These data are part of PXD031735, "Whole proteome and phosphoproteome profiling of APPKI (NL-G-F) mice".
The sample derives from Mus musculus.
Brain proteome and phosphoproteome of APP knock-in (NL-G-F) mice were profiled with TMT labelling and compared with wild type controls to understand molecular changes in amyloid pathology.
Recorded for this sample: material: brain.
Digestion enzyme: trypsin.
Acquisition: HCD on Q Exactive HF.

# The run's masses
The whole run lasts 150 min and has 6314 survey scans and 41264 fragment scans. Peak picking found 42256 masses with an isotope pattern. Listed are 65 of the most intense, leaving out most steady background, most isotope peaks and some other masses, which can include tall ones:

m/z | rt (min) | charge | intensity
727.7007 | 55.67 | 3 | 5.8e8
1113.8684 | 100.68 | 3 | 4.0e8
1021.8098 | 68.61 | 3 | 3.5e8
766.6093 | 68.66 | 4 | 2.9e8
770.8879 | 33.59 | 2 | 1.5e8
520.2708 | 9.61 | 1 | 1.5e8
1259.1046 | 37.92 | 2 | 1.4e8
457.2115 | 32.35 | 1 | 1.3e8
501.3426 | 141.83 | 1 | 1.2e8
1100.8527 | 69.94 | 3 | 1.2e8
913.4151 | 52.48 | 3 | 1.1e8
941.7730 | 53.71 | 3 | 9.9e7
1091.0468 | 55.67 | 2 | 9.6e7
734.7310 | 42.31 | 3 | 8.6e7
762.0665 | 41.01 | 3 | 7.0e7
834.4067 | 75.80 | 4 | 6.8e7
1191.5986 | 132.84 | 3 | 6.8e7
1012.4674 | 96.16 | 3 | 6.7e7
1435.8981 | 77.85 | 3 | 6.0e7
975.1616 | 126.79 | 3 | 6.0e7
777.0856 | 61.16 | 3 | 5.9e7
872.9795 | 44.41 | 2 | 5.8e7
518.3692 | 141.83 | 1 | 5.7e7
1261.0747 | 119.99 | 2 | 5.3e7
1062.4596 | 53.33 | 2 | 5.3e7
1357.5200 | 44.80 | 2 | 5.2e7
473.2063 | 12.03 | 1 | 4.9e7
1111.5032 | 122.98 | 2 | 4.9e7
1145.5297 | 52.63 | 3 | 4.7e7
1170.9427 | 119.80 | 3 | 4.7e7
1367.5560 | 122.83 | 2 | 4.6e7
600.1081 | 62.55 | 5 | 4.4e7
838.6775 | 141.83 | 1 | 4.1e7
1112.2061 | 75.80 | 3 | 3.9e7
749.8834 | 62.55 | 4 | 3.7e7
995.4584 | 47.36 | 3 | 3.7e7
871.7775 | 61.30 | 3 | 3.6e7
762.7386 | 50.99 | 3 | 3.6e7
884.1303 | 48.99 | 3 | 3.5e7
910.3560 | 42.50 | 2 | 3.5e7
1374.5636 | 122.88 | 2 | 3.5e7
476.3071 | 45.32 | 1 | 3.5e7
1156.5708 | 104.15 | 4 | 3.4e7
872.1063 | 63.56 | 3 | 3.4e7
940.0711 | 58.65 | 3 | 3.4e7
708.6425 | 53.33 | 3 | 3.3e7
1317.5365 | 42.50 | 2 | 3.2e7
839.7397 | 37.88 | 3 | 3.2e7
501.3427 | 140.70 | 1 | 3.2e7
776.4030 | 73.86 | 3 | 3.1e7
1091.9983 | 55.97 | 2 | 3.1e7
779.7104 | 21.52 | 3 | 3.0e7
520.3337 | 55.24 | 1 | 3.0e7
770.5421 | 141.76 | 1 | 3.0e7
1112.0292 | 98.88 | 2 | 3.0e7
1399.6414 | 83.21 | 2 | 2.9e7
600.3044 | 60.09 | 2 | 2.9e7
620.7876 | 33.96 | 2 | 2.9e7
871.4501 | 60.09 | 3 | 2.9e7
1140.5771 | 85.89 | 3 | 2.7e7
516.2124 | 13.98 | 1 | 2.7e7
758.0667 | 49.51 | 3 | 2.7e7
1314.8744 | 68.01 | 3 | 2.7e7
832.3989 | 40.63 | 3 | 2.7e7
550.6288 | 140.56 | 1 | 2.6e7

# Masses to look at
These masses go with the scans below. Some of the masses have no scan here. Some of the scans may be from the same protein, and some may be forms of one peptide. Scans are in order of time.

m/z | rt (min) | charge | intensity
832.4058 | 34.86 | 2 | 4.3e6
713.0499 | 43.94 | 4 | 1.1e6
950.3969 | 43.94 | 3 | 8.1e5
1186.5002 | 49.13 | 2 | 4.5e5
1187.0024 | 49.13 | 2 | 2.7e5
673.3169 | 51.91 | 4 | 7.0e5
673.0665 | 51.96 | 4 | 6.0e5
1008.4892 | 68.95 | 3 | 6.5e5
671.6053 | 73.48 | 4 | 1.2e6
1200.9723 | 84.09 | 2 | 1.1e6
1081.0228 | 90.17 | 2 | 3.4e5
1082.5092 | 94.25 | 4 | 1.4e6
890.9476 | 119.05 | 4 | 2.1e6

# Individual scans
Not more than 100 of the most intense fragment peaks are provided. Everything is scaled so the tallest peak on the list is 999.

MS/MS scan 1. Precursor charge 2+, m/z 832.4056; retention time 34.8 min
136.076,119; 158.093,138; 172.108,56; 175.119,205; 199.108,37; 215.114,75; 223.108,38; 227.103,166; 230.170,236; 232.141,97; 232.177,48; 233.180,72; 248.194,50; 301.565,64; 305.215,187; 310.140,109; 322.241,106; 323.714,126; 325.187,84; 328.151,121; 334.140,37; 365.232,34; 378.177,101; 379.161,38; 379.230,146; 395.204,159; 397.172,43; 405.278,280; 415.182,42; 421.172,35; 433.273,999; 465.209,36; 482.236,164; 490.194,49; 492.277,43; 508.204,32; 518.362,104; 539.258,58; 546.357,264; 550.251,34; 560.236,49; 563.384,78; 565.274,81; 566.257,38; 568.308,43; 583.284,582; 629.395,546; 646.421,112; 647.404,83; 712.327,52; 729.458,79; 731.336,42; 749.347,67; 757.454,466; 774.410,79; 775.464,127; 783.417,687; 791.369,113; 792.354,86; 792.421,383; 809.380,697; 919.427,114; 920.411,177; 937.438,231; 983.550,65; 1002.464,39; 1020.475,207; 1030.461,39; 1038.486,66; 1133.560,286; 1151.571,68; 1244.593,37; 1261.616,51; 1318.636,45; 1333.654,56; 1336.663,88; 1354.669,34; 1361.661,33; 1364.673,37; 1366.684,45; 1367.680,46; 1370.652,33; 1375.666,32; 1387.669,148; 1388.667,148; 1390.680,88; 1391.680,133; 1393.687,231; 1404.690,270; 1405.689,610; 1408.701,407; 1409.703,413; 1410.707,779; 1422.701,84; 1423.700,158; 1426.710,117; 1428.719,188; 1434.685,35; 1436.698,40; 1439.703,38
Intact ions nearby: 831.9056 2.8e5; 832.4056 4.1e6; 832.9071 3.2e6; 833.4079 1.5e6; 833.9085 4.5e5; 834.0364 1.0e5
Ranking:
1) [TMTpro]-QLT[Phospho]QPETSYGR 99%
Peak annotations: 136.076 immonium Y | 158.093 y1-NH3 | 175.119 y1 | 199.108 int(PE-CO) | 215.114 y2-NH3 | 227.103 int(PE) | 232.141 y2 | 305.215 tag ion | 310.140 int(PET-H2O) | 328.151 int(PET) | 378.177 y3-NH3 | 395.204 y3 | 405.278 a1 | 415.182 int(PETS) | 433.273 b1 | 465.209 y4-NH3 | 482.236 y4 | 518.362 a2 | 546.357 b2 | 565.274 y5-H2O | 566.257 y5-NH3 | 583.284 y5 | 629.395 b3-H3PO4 | 712.327 y6 | 757.454 b4-H3PO4 | 783.417 p-H3PO4++ | 791.369 y7-H2O | 792.354 y7-NH3 | 809.380 y7 | 919.427 y8-H2O | 920.411 y8-NH3 | 937.438 y8 | 983.550 b6-H3PO4 | 1020.475 y9-H3PO4 | 1133.560 y10-H3PO4

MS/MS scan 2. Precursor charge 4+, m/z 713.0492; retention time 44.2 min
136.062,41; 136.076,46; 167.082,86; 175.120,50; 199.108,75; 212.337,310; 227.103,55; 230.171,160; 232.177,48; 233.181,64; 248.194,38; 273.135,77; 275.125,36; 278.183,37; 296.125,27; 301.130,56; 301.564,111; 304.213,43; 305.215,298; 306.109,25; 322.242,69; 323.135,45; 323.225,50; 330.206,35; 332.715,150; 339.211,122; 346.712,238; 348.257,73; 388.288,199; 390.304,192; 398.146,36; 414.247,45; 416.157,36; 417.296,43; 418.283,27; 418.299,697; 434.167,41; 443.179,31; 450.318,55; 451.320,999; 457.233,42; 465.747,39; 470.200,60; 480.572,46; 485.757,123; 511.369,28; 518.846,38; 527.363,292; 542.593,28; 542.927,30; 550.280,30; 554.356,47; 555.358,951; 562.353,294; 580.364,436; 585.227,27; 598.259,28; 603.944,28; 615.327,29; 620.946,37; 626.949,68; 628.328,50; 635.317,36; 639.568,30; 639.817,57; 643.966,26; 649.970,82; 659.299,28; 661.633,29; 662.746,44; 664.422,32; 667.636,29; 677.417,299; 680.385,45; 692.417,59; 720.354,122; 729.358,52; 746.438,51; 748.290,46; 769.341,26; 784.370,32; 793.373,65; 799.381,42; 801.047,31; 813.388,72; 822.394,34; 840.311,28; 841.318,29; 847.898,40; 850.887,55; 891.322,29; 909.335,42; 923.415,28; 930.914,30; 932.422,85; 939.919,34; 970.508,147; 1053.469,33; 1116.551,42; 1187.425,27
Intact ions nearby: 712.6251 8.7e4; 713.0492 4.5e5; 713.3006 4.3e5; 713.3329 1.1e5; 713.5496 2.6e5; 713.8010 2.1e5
Ranking:
1) [TMTpro]-LHHYDERS[Phospho]DGES[Phospho]DS[Phospho]PEK[TMTpro] 95%
Peak annotations: 136.076 immonium Y | 199.108 int(PE-CO) | 227.103 int(PE) | 273.135 int(HY-CO) | 275.125 int(HH) | 278.183 b2++ | 301.130 int(HY) | 305.215 tag ion | 330.206 y3-H2O++ | 339.211 y3++ | 346.712 b3++ | 390.304 a1 | 416.157 int(HYD) | 418.299 b1 | 451.320 y1 | 485.757 b5++ | 527.363 a2 | 550.280 b6++ | 555.358 b2 | 562.353 y2-H2O | 580.364 y2 | 628.328 b7++ | 664.422 a3 | 677.417 y3 | 692.417 b3 | 720.354 b9-H3PO4++ | 746.438 y4-H3PO4 | 769.341 b9++ | 813.388 b11-H3PO4++ | 970.508 b5

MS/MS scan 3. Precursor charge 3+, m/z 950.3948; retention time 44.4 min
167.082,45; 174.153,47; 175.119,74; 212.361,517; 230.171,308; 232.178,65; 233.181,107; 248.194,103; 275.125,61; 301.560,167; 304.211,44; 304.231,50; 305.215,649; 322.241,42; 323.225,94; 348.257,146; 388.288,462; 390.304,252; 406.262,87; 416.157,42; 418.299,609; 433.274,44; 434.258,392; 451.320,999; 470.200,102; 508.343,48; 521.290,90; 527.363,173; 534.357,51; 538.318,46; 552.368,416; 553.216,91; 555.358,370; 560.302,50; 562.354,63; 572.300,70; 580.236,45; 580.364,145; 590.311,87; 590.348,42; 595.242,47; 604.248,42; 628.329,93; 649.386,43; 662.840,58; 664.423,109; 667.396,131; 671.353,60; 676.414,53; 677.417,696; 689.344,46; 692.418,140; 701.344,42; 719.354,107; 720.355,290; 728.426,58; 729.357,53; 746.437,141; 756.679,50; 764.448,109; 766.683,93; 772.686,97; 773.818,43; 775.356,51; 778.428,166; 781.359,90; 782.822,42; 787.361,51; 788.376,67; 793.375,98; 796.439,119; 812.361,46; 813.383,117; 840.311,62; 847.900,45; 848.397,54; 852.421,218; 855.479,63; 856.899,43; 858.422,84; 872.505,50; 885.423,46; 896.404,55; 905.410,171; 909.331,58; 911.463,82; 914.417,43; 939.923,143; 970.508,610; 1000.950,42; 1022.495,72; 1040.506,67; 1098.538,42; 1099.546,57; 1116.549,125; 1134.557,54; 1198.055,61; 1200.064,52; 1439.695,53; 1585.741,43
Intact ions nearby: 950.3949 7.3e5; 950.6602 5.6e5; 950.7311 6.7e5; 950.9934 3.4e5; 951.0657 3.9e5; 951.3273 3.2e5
The same neutral mass as scan 2, at another charge and at about the same time. Shared peaks include scan 2's b1, b2, b3, b5, b7++, y1, y2 and y3.
Ranking:
1) [TMTpro]-LHHYDERS[Phospho]DGES[Phospho]DS[Phospho]PEK[TMTpro] 98%
Peak annotations: 305.215 tag ion | 390.304 a1 | 416.157 int(HYD) | 418.299 b1 | 451.320 y1 | 527.363 a2 | 553.216 int(HHYD) | 555.358 b2 | 562.354 y2-H2O | 580.364 y2 | 628.329 b7++ | 662.840 b8-H3PO4++ | 664.423 a3 | 677.417 y3 | 692.418 b3 | 720.355 b9-H3PO4++ | 746.437 y4-H3PO4 | 813.383 b11-H3PO4++ | 855.479 b4 | 970.508 b5 | 1099.546 b6 | 1439.695 b9-H3PO4

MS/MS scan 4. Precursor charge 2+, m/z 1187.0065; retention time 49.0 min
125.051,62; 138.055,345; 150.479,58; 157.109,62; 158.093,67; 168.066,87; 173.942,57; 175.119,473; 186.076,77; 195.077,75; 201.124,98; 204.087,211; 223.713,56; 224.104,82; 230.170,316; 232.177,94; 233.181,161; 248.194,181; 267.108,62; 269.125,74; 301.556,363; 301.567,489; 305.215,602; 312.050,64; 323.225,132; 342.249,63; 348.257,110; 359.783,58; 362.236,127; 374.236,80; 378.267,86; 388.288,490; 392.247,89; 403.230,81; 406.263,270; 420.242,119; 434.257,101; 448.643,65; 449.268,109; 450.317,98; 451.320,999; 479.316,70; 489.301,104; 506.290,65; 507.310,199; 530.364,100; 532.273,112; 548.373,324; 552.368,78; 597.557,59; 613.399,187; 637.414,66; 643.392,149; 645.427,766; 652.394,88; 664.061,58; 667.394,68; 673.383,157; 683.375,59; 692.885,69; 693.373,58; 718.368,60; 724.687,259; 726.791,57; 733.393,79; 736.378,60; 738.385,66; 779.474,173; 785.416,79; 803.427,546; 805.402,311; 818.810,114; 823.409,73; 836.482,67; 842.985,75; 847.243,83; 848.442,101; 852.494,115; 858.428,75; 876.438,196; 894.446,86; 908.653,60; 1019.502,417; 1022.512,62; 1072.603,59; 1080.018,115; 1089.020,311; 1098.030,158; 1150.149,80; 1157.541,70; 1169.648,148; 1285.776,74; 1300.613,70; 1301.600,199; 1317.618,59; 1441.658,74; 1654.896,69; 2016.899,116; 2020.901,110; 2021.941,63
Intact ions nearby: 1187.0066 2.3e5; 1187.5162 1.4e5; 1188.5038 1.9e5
Ranking:
1) [TMTpro]-GSGTES[Phospho]APS[Phospho]DTDASLEVER as its M+1 isotope 80%
2) [TMTpro]-GSGTESAPS[Phospho]DT[Phospho]DASLEVER as its M+1 isotope 5%
The peaks do not settle the modification site.
Peak annotations (best match): 157.109 y1-H2O | 158.093 y1-NH3 | 175.119 y1 | 305.215 tag ion | 362.236 b1 | 403.230 y3 | 449.268 b2 | 506.290 b3 | 532.273 y4 | 718.368 b5-H2O | 736.378 b5 | 785.416 y7-H2O | 803.427 y7 | 805.402 b6-H3PO4 | 818.810 y14++ | 876.438 b7-H3PO4 | 1019.502 y9 | 1300.613 y12-H3PO4

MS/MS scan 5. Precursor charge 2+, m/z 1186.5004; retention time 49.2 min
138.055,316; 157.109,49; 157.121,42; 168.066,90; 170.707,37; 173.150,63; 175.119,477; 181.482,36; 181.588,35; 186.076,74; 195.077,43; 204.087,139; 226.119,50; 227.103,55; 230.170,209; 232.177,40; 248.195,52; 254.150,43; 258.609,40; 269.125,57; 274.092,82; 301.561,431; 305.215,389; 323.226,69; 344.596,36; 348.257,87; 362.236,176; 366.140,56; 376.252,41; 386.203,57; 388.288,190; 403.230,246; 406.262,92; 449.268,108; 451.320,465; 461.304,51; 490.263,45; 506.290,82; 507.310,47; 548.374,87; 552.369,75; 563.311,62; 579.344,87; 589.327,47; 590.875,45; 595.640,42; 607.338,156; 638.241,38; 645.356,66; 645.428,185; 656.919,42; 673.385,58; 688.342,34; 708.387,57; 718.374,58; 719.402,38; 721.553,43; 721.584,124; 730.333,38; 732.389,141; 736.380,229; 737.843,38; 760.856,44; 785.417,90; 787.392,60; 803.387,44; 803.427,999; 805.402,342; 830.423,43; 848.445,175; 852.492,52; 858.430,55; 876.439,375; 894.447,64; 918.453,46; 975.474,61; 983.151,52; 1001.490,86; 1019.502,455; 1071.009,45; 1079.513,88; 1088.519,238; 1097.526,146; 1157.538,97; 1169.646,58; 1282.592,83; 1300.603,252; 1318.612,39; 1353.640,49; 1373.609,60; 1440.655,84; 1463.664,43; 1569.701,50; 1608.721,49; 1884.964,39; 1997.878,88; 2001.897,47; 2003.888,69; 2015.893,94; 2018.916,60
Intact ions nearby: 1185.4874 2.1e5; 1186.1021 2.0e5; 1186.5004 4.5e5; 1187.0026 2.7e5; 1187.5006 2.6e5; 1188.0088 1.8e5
Ranking:
1) [TMTpro]-GSGTES[Phospho]APS[Phospho]DTDASLEVER 95%
Peak annotations: 157.109 y1-H2O | 175.119 y1 | 305.215 tag ion | 362.236 b1 | 386.203 y3-NH3 | 403.230 y3 | 449.268 b2 | 506.290 b3 | 579.344 a4 | 589.327 b4-H2O | 607.338 b4 | 645.356 y5 | 708.387 a5 | 718.374 b5-H2O | 732.389 y6 | 736.380 b5 | 785.417 y7-H2O | 803.427 y7 | 805.402 b6-H3PO4 | 876.439 b7-H3PO4 | 918.453 y8 | 1001.490 y9-H2O | 1019.502 y9 | 1300.603 y12-H3PO4

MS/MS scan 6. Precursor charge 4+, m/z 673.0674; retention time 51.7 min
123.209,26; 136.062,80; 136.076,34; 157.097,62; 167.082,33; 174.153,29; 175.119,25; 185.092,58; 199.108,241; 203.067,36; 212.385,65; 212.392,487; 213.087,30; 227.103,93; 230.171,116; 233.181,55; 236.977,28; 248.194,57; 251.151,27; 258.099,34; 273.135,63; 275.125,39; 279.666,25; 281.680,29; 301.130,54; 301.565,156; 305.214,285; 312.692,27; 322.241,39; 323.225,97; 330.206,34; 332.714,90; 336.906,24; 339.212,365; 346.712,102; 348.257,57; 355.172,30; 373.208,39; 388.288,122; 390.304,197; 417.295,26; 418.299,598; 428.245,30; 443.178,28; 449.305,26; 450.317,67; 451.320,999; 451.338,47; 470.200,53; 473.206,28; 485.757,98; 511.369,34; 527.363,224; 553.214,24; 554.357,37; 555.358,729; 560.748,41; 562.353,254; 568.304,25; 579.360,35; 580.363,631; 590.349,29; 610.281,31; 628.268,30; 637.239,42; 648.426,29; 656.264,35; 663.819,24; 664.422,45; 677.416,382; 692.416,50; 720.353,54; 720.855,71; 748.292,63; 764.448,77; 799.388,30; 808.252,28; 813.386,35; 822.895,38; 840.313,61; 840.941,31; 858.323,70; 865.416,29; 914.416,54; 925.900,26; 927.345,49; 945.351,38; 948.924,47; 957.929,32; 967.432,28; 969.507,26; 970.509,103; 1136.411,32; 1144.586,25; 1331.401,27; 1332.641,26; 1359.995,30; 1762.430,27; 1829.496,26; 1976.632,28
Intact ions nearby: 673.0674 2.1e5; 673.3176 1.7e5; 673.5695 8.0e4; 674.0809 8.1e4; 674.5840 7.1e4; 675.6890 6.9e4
Against scan 3, the neutral mass is about 159.92 Da lighter. The peaks in common include scan 3's b1, b2, b3, b5, y1, y2 and y3.
Ranking:
1) [TMTpro]-LHHYDERS[Phospho]DGESDSPEK[TMTpro] 98%
Peak annotations: 136.076 immonium Y | 157.097 int(SP-CO) | 167.082 int(SP-H2O) | 185.092 int(SP) | 199.108 int(PE-CO) | 203.067 int(SD) | 227.103 int(PE) | 273.135 int(HY-CO) | 275.125 int(HH) | 281.680 y2-H2O++ | 301.130 int(HY) | 305.214 tag ion | 330.206 y3-H2O++ | 339.212 y3++ | 346.712 b3++ | 390.304 a1 | 418.299 b1 | 428.245 b4++ | 451.320 y1 | 485.757 b5++ | 527.363 a2 | 553.214 int(HHYD) | 555.358 b2 | 562.353 y2-H2O | 580.363 y2 | 664.422 a3 | 677.416 y3 | 692.416 b3 | 720.353 b9-H3PO4++ | 720.855 b9-H3PO4++ 13C | 764.448 y4 | 813.386 b11-H3PO4++ | 914.416 b13-H3PO4++ | 957.929 b14-H3PO4++ | 970.509 b5

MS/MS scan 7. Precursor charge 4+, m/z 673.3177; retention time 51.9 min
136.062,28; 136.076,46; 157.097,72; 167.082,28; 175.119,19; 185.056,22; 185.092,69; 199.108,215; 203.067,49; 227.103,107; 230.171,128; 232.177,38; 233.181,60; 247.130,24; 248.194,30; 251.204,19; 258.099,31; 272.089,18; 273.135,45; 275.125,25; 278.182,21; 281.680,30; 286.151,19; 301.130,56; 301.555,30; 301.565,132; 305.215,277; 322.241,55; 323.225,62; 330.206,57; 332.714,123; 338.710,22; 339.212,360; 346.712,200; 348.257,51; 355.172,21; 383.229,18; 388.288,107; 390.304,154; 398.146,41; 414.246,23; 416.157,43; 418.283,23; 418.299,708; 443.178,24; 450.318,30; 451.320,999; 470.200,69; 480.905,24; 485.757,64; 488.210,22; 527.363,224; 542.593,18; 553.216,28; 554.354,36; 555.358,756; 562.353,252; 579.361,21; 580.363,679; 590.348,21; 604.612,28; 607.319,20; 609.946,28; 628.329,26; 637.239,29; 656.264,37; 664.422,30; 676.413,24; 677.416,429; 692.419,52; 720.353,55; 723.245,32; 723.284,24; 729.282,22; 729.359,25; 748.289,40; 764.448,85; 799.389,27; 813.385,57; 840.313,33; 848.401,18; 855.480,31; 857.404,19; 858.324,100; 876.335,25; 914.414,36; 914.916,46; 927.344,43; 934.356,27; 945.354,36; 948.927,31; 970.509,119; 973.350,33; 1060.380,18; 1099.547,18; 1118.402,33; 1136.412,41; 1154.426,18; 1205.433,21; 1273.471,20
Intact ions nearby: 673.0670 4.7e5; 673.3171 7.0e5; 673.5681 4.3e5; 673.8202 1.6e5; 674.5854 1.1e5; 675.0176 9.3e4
Ranking:
1) [TMTpro]-LHHYDERS[Phospho]DGESDSPEK[TMTpro] as its M+1 isotope 95%
Peak annotations: 136.076 immonium Y | 157.097 int(SP-CO) | 167.082 int(SP-H2O) | 185.056 int(SD-H2O) | 185.092 int(SP) | 199.108 int(PE-CO) | 203.067 int(SD) | 227.103 int(PE) | 247.130 int(HH-CO) | 273.135 int(HY-CO) | 275.125 int(HH) | 278.182 b2++ | 281.680 y2-H2O++ | 286.151 int(ER) | 301.130 int(HY) | 305.215 tag ion | 330.206 y3-H2O++ | 339.212 y3++ | 346.712 b3++ | 390.304 a1 | 416.157 int(HYD) | 418.299 b1 | 451.320 y1 | 485.757 b5++ | 527.363 a2 | 553.216 int(HHYD) | 555.358 b2 | 562.353 y2-H2O | 580.363 y2 | 628.329 b7++ | 664.422 a3 | 677.416 y3 | 692.419 b3 | 720.353 b9-H3PO4++ | 764.448 y4 | 813.385 b11-H3PO4++ | 855.480 b4 | 914.414 b13-H3PO4++ | 914.916 b13-H3PO4++ 13C | 970.509 b5 | 1099.547 b6

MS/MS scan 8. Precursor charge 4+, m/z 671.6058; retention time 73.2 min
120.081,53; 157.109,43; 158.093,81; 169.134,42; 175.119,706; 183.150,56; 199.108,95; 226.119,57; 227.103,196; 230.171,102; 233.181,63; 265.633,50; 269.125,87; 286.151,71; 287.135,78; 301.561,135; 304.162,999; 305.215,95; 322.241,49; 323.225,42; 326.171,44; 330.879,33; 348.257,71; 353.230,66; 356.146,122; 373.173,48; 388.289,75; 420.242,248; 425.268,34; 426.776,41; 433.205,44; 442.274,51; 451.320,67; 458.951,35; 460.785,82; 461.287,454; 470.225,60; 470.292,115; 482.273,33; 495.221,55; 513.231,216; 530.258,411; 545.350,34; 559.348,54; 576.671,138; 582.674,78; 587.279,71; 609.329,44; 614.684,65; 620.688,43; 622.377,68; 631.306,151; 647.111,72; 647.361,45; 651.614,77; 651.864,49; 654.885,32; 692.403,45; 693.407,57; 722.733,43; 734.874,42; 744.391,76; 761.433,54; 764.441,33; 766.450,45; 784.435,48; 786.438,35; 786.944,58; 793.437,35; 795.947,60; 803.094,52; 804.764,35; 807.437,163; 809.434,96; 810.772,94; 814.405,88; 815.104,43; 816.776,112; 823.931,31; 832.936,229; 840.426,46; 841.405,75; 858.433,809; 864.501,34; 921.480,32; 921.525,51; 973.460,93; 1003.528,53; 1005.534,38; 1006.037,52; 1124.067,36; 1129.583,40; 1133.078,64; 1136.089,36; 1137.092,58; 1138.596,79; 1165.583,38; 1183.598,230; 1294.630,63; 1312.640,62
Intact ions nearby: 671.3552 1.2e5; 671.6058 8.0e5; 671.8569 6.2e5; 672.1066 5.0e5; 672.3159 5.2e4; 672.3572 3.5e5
Ranking:
1) [TMTpro]-DK[TMTpro]S[Phospho]PVREPIDNLTPEER 99%
Peak annotations: 157.109 y1-H2O | 158.093 y1-NH3 | 175.119 y1 | 199.108 int(TP) | 227.103 int(EP) | 265.633 y4++ | 286.151 y2-H2O | 287.135 y2-NH3 | 304.162 y2 | 305.215 tag ion | 326.171 int(PID) | 353.230 int(PVR) | 356.146 int(PEE) | 420.242 b1 | 426.776 b2++ | 433.205 y3 | 461.287 b3-H3PO4++ | 482.273 int(PVRE) | 513.231 y4-NH3 | 530.258 y4 | 559.348 b5-H3PO4++ | 609.329 b10+++ | 631.306 y5 | 647.111 p-H3PO4++++ | 647.361 p-H3PO4++++ 13C | 734.874 y12++ | 744.391 y6 | 823.931 y14-H2O++ | 832.936 y14++ | 840.426 y7-H2O | 841.405 y7-NH3 | 858.433 y7 | 864.501 b10-H3PO4++ | 921.525 b11-H3PO4++ | 973.460 y8 | 1124.067 y16-NH3++ | 1165.583 y10-H2O | 1183.598 y10 | 1294.630 y11-H2O | 1312.640 y11

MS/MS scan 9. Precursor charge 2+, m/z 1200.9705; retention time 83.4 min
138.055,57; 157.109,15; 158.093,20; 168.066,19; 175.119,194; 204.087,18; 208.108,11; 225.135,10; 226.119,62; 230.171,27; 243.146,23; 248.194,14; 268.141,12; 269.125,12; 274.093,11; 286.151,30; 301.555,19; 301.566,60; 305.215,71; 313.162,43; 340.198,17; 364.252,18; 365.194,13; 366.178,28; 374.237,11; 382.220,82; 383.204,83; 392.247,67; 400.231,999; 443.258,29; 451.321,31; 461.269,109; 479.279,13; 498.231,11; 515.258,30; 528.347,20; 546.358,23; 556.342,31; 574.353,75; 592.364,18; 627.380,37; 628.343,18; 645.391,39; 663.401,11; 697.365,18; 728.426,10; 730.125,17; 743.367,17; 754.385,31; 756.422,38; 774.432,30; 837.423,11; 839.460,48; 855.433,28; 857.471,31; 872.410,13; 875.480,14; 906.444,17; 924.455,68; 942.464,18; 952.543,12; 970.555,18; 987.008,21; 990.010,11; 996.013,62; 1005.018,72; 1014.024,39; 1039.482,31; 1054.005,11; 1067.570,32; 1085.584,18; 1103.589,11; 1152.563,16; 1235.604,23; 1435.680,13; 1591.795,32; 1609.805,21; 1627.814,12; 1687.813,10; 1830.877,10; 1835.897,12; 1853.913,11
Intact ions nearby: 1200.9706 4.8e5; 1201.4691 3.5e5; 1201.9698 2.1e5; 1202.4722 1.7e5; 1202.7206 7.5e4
Ranking:
1) [TMTpro]-SS[Phospho]LAETLDS[Phospho]T[Phospho]GS[Phospho]LDPQR 50%
2) [TMTpro]-SSLAET[Phospho]LDS[Phospho]T[Phospho]GS[Phospho]LDPQR 10%
3) something unlisted 40%
The peaks do not settle the modification site.
Peak annotations (best match): 157.109 y1-H2O | 158.093 y1-NH3 | 175.119 y1 | 226.119 int(PQ) | 286.151 y2-NH3 | 305.215 tag ion | 364.252 a1 | 382.220 y3-H2O | 383.204 y3-NH3 | 392.247 b1 | 400.231 y3 | 461.269 b2-H3PO4 | 498.231 y4-NH3 | 515.258 y4 | 574.353 b3-H3PO4 | 628.343 y5 | 645.391 b4-H3PO4 | 697.365 y6-H3PO4 | 743.367 b4 | 754.385 y7-H3PO4 | 774.432 b5-H3PO4 | 872.410 b5 | 875.480 b6-H3PO4 | 1103.589 b8-H3PO4

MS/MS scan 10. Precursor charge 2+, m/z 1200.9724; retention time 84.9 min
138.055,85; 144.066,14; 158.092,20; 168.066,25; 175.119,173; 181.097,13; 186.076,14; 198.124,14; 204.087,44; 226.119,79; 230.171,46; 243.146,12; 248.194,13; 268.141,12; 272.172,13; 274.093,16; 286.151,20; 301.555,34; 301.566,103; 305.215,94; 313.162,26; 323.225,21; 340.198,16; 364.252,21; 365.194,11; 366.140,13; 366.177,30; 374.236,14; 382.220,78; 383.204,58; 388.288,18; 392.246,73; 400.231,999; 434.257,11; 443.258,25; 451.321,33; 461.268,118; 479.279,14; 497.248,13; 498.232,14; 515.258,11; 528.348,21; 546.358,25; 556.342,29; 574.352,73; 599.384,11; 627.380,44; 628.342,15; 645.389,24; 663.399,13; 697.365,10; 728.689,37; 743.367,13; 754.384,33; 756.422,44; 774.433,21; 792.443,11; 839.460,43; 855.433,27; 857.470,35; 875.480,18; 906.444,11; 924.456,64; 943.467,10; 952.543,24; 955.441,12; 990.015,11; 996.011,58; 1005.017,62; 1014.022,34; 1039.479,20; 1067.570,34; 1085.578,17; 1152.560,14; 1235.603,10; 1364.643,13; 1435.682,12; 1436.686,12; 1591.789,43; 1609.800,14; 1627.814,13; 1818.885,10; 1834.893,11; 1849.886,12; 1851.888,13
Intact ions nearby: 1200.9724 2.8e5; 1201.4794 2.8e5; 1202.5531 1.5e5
Ranking:
1) [TMTpro]-SS[Phospho]LAET[Phospho]LDS[Phospho]TGS[Phospho]LDPQR 55%
2) [TMTpro]-SSLAET[Phospho]LDS[Phospho]T[Phospho]GS[Phospho]LDPQR 20%
3) [TMTpro]-SS[Phospho]LAETLDS[Phospho]T[Phospho]GS[Phospho]LDPQR 15%
The peaks do not settle the modification site.
Peak annotations (best match): 158.092 y1-NH3 | 175.119 y1 | 198.124 int(PQ-CO) | 226.119 int(PQ) | 286.151 y2-NH3 | 305.215 tag ion | 364.252 a1 | 382.220 y3-H2O | 383.204 y3-NH3 | 392.246 b1 | 400.231 y3 | 461.268 b2-H3PO4 | 497.248 y4-H2O | 498.232 y4-NH3 | 515.258 y4 | 574.352 b3-H3PO4 | 628.342 y5 | 645.389 b4-H3PO4 | 697.365 y6-H3PO4 | 743.367 b4 | 754.384 y7-H3PO4 | 774.433 b5-H3PO4 | 855.433 y8-H3PO4 | 955.441 b6-H3PO4

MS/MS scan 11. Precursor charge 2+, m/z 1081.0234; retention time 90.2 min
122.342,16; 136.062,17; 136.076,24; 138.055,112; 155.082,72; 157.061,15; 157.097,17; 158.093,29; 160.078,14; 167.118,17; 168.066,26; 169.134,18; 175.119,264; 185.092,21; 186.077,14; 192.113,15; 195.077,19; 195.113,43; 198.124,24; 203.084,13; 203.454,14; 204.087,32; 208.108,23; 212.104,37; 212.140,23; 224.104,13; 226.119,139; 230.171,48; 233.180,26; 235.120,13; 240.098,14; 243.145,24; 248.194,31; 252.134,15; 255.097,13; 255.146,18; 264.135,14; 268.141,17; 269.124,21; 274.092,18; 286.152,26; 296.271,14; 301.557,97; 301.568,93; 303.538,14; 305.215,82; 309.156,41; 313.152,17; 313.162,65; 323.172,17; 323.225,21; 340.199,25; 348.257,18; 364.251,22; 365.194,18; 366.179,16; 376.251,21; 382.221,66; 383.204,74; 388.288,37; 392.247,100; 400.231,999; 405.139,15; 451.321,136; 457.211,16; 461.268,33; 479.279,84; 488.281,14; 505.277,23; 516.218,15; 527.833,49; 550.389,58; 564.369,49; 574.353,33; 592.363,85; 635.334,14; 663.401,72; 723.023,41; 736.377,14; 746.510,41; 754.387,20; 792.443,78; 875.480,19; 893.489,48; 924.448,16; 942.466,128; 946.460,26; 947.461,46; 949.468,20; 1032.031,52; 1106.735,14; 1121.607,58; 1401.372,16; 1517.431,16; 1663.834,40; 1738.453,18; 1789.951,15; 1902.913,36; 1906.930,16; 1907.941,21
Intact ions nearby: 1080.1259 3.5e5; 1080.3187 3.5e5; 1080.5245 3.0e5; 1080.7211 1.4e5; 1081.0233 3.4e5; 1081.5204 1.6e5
Ranking:
1) [TMTpro]-SSLAETLDSTGS[Phospho]LDPQR 65%
2) [TMTpro]-SSLAETLDS[Phospho]TGSLDPQR 15%
3) [TMTpro]-SSLAETLDST[Phospho]GSLDPQR 15%
The peaks do not settle the modification site.
Peak annotations (best match): 158.093 y1-NH3 | 175.119 y1 | 198.124 int(PQ-CO) | 226.119 int(PQ) | 286.152 y2-NH3 | 305.215 tag ion | 364.251 a1 | 382.221 y3-H2O | 383.204 y3-NH3 | 392.247 b1 | 400.231 y3 | 461.268 b2-H2O | 479.279 b2 | 564.369 a3 | 574.353 b3-H2O | 592.363 b3 | 663.401 b4 | 754.387 y7-H3PO4 | 792.443 b5 | 875.480 b6-H2O | 893.489 b6 | 942.466 y9-H3PO4 | 1032.031 p-H3PO4++ | 1121.607 b8 | 1663.834 b14-H3PO4

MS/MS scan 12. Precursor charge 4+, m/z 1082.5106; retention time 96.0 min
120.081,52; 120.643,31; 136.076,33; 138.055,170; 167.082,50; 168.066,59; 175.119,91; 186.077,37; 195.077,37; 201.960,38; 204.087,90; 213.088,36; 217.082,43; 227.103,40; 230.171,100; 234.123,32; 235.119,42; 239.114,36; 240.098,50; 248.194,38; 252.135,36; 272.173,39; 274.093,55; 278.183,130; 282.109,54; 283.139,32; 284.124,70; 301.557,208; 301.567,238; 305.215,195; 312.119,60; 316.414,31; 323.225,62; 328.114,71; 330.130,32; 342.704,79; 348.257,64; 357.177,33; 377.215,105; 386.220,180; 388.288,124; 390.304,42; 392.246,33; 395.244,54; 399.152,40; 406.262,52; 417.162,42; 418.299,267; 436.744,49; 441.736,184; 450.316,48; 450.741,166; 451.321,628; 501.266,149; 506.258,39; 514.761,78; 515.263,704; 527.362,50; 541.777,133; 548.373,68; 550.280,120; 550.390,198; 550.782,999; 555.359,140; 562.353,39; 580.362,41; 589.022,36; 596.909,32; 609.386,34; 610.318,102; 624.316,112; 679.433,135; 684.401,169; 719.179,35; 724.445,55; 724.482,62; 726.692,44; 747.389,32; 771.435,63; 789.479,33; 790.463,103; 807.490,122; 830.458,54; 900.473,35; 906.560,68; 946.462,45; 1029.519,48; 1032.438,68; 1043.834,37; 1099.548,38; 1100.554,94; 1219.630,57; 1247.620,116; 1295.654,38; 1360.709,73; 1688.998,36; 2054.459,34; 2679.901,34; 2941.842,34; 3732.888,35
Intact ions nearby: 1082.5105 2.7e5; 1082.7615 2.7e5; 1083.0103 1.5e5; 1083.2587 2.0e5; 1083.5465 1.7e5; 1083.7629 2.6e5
Ranking:
1) [TMTpro]-LHESEEAFIPDDSSQYRT[Phospho]PS[Phospho]PGEQQQVQEVK[TMTpro] 30%
2) [TMTpro]-LHESEEAFIPDDS[Phospho]SQYRTPS[Phospho]PGEQQQVQEVK[TMTpro] 15%
3) [TMTpro]-LHESEEAFIPDDSS[Phospho]QYRTPS[Phospho]PGEQQQVQEVK[TMTpro] 10%
4) [TMTpro]-LHESEEAFIPDDS[Phospho]SQYRT[Phospho]PSPGEQQQVQEVK[TMTpro] 10%
5) something unlisted 35%
The peaks do not settle the modification site.
Peak annotations (best match): 120.081 immonium F | 136.076 immonium Y | 213.088 int(PD) | 217.082 int(ES) | 278.183 b2++ | 284.124 int(PGE) | 305.215 tag ion | 312.119 int(EEA-H2O) | 328.114 int(PDD) | 330.130 int(EEA) | 342.704 b3++ | 357.177 int(VQE) | 377.215 b4-H2O++ | 386.220 b4++ | 390.304 a1 | 395.244 y4-H2O++ | 417.162 int(SEEA) | 418.299 b1 | 441.736 b5-H2O++ | 450.741 b5++ | 451.321 y1 | 506.258 b6-H2O++ | 515.263 b6++ | 527.362 a2 | 541.777 b7-H2O++ | 550.390 y2 | 550.782 b7++ | 555.359 b2 | 624.316 b8++ | 679.433 y3 | 684.401 b3 | 771.435 b4 | 789.479 y4-H2O | 790.463 y4-NH3 | 807.490 y4 | 900.473 b5 | 906.560 y5 | 1029.519 b6 | 1100.554 b7 | 1219.630 a8 | 1247.620 b8 | 1360.709 b9

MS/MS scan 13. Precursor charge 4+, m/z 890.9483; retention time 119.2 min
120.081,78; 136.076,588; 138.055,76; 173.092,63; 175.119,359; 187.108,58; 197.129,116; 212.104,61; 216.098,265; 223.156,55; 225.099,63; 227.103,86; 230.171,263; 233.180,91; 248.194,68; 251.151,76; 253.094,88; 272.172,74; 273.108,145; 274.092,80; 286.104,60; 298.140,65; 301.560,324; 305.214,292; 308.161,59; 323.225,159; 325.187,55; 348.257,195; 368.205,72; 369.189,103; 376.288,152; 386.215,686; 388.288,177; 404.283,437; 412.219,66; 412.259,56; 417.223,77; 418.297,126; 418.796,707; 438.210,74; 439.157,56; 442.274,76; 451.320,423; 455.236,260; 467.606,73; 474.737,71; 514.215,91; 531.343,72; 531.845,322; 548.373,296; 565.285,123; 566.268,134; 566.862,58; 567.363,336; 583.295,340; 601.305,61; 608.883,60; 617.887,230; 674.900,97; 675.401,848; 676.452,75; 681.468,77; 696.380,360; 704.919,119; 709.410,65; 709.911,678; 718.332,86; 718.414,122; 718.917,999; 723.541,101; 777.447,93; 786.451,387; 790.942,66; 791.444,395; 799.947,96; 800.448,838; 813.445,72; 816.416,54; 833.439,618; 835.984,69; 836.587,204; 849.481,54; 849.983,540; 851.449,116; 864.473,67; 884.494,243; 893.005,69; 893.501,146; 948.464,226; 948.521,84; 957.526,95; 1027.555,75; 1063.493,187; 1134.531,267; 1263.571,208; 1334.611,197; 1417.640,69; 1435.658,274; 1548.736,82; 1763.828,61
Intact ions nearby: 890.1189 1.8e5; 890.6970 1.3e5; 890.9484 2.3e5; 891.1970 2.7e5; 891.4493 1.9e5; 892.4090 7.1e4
Ranking:
1) [TMTpro]-VK[TMTpro]PEATDSYVSQLTAEADDHLQS[Phospho]PNR as its M+1 isotope 99%
Peak annotations: 136.076 immonium Y | 173.092 int(AT) | 175.119 y1 | 187.108 int(VS) | 212.104 int(PN) | 216.098 int(SQ) | 223.156 int(HL-CO) | 225.099 int(DH-CO) | 227.103 int(PE) | 251.151 int(HL) | 253.094 int(DH) | 298.140 int(PEA) | 305.214 tag ion | 368.205 y3-H2O | 369.189 y3-NH3 | 376.288 a1 | 386.215 y3 | 404.283 b1 | 417.223 y7-H3PO4++ | 418.796 b2++ | 439.157 int(ADDH) | 455.236 y4-H3PO4 | 474.737 y8-H3PO4++ | 514.215 int(PEATD) | 531.845 b4++ | 567.363 b5++ | 583.295 y5-H3PO4 | 608.883 b6-H2O++ | 617.887 b6++ | 675.401 b7++ | 696.380 y6-H3PO4 | 709.911 b8-H2O++ | 718.332 y13-H3PO4++ | 718.917 b8++ | 791.444 b9-H2O++ | 800.448 b9++ | 833.439 y7-H3PO4 | 836.587 b2 | 849.983 b10++ | 884.494 b11-H2O++ | 893.501 b11++ | 948.464 y8-H3PO4 | 948.521 b12-H2O++ | 957.526 b12++ | 1063.493 y9-H3PO4 | 1134.531 y10-H3PO4 | 1263.571 y11-H3PO4 | 1334.611 y12-H3PO4 | 1435.658 y13-H3PO4 | 1548.736 y14-H3PO4 | 1763.828 y16-H3PO4

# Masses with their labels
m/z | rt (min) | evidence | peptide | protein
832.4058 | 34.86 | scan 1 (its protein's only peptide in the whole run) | [TMTpro]-QLT[Phospho]QPETSYGR | Dbnl (rests on one peptide)
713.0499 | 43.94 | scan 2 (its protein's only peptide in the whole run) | [TMTpro]-LHHYDERS[Phospho]DGES[Phospho]DS[Phospho]PEK[TMTpro] | Apba1 (rests on one peptide)
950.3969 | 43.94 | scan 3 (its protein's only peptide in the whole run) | [TMTpro]-LHHYDERS[Phospho]DGES[Phospho]DS[Phospho]PEK[TMTpro] | Apba1 (rests on one peptide)
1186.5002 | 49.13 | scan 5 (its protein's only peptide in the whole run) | [TMTpro]-GSGTES[Phospho]APS[Phospho]DTDASLEVER | Tecpr1 (rests on one peptide)
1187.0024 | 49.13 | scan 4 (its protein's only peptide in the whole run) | [TMTpro]-GSGTES[Phospho]APS[Phospho]DTDASLEVER as its M+1 isotope (site uncertain) | Tecpr1 (rests on one peptide)
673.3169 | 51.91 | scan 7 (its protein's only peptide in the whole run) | [TMTpro]-LHHYDERS[Phospho]DGESDSPEK[TMTpro] as its M+1 isotope | Apba1 (rests on one peptide)
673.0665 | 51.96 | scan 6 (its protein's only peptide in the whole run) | [TMTpro]-LHHYDERS[Phospho]DGESDSPEK[TMTpro] | Apba1 (rests on one peptide)
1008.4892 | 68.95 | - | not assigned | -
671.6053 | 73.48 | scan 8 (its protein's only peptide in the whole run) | [TMTpro]-DK[TMTpro]S[Phospho]PVREPIDNLTPEER | Rbm39 (rests on one peptide)
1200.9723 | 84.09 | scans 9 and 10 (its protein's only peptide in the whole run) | [TMTpro]-SS[Phospho]LAET[Phospho]LDS[Phospho]TGS[Phospho]LDPQR (site uncertain) | Slc23a2 (rests on one peptide)
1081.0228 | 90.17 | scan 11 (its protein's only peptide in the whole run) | [TMTpro]-SSLAETLDSTGS[Phospho]LDPQR (site uncertain) | Slc23a2 (rests on one peptide)
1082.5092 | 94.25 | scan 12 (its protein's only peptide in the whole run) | [TMTpro]-LHESEEAFIPDDSSQYRT[Phospho]PS[Phospho]PGEQQQVQEVK[TMTpro] (only a guess) | Small membrane A-kinase anchor protein (Q9CPS8), if the peptide is right (rests on one peptide)
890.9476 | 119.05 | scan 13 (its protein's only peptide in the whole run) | [TMTpro]-VK[TMTpro]PEATDSYVSQLTAEADDHLQS[Phospho]PNR as its M+1 isotope | Adgrl2 (rests on one peptide)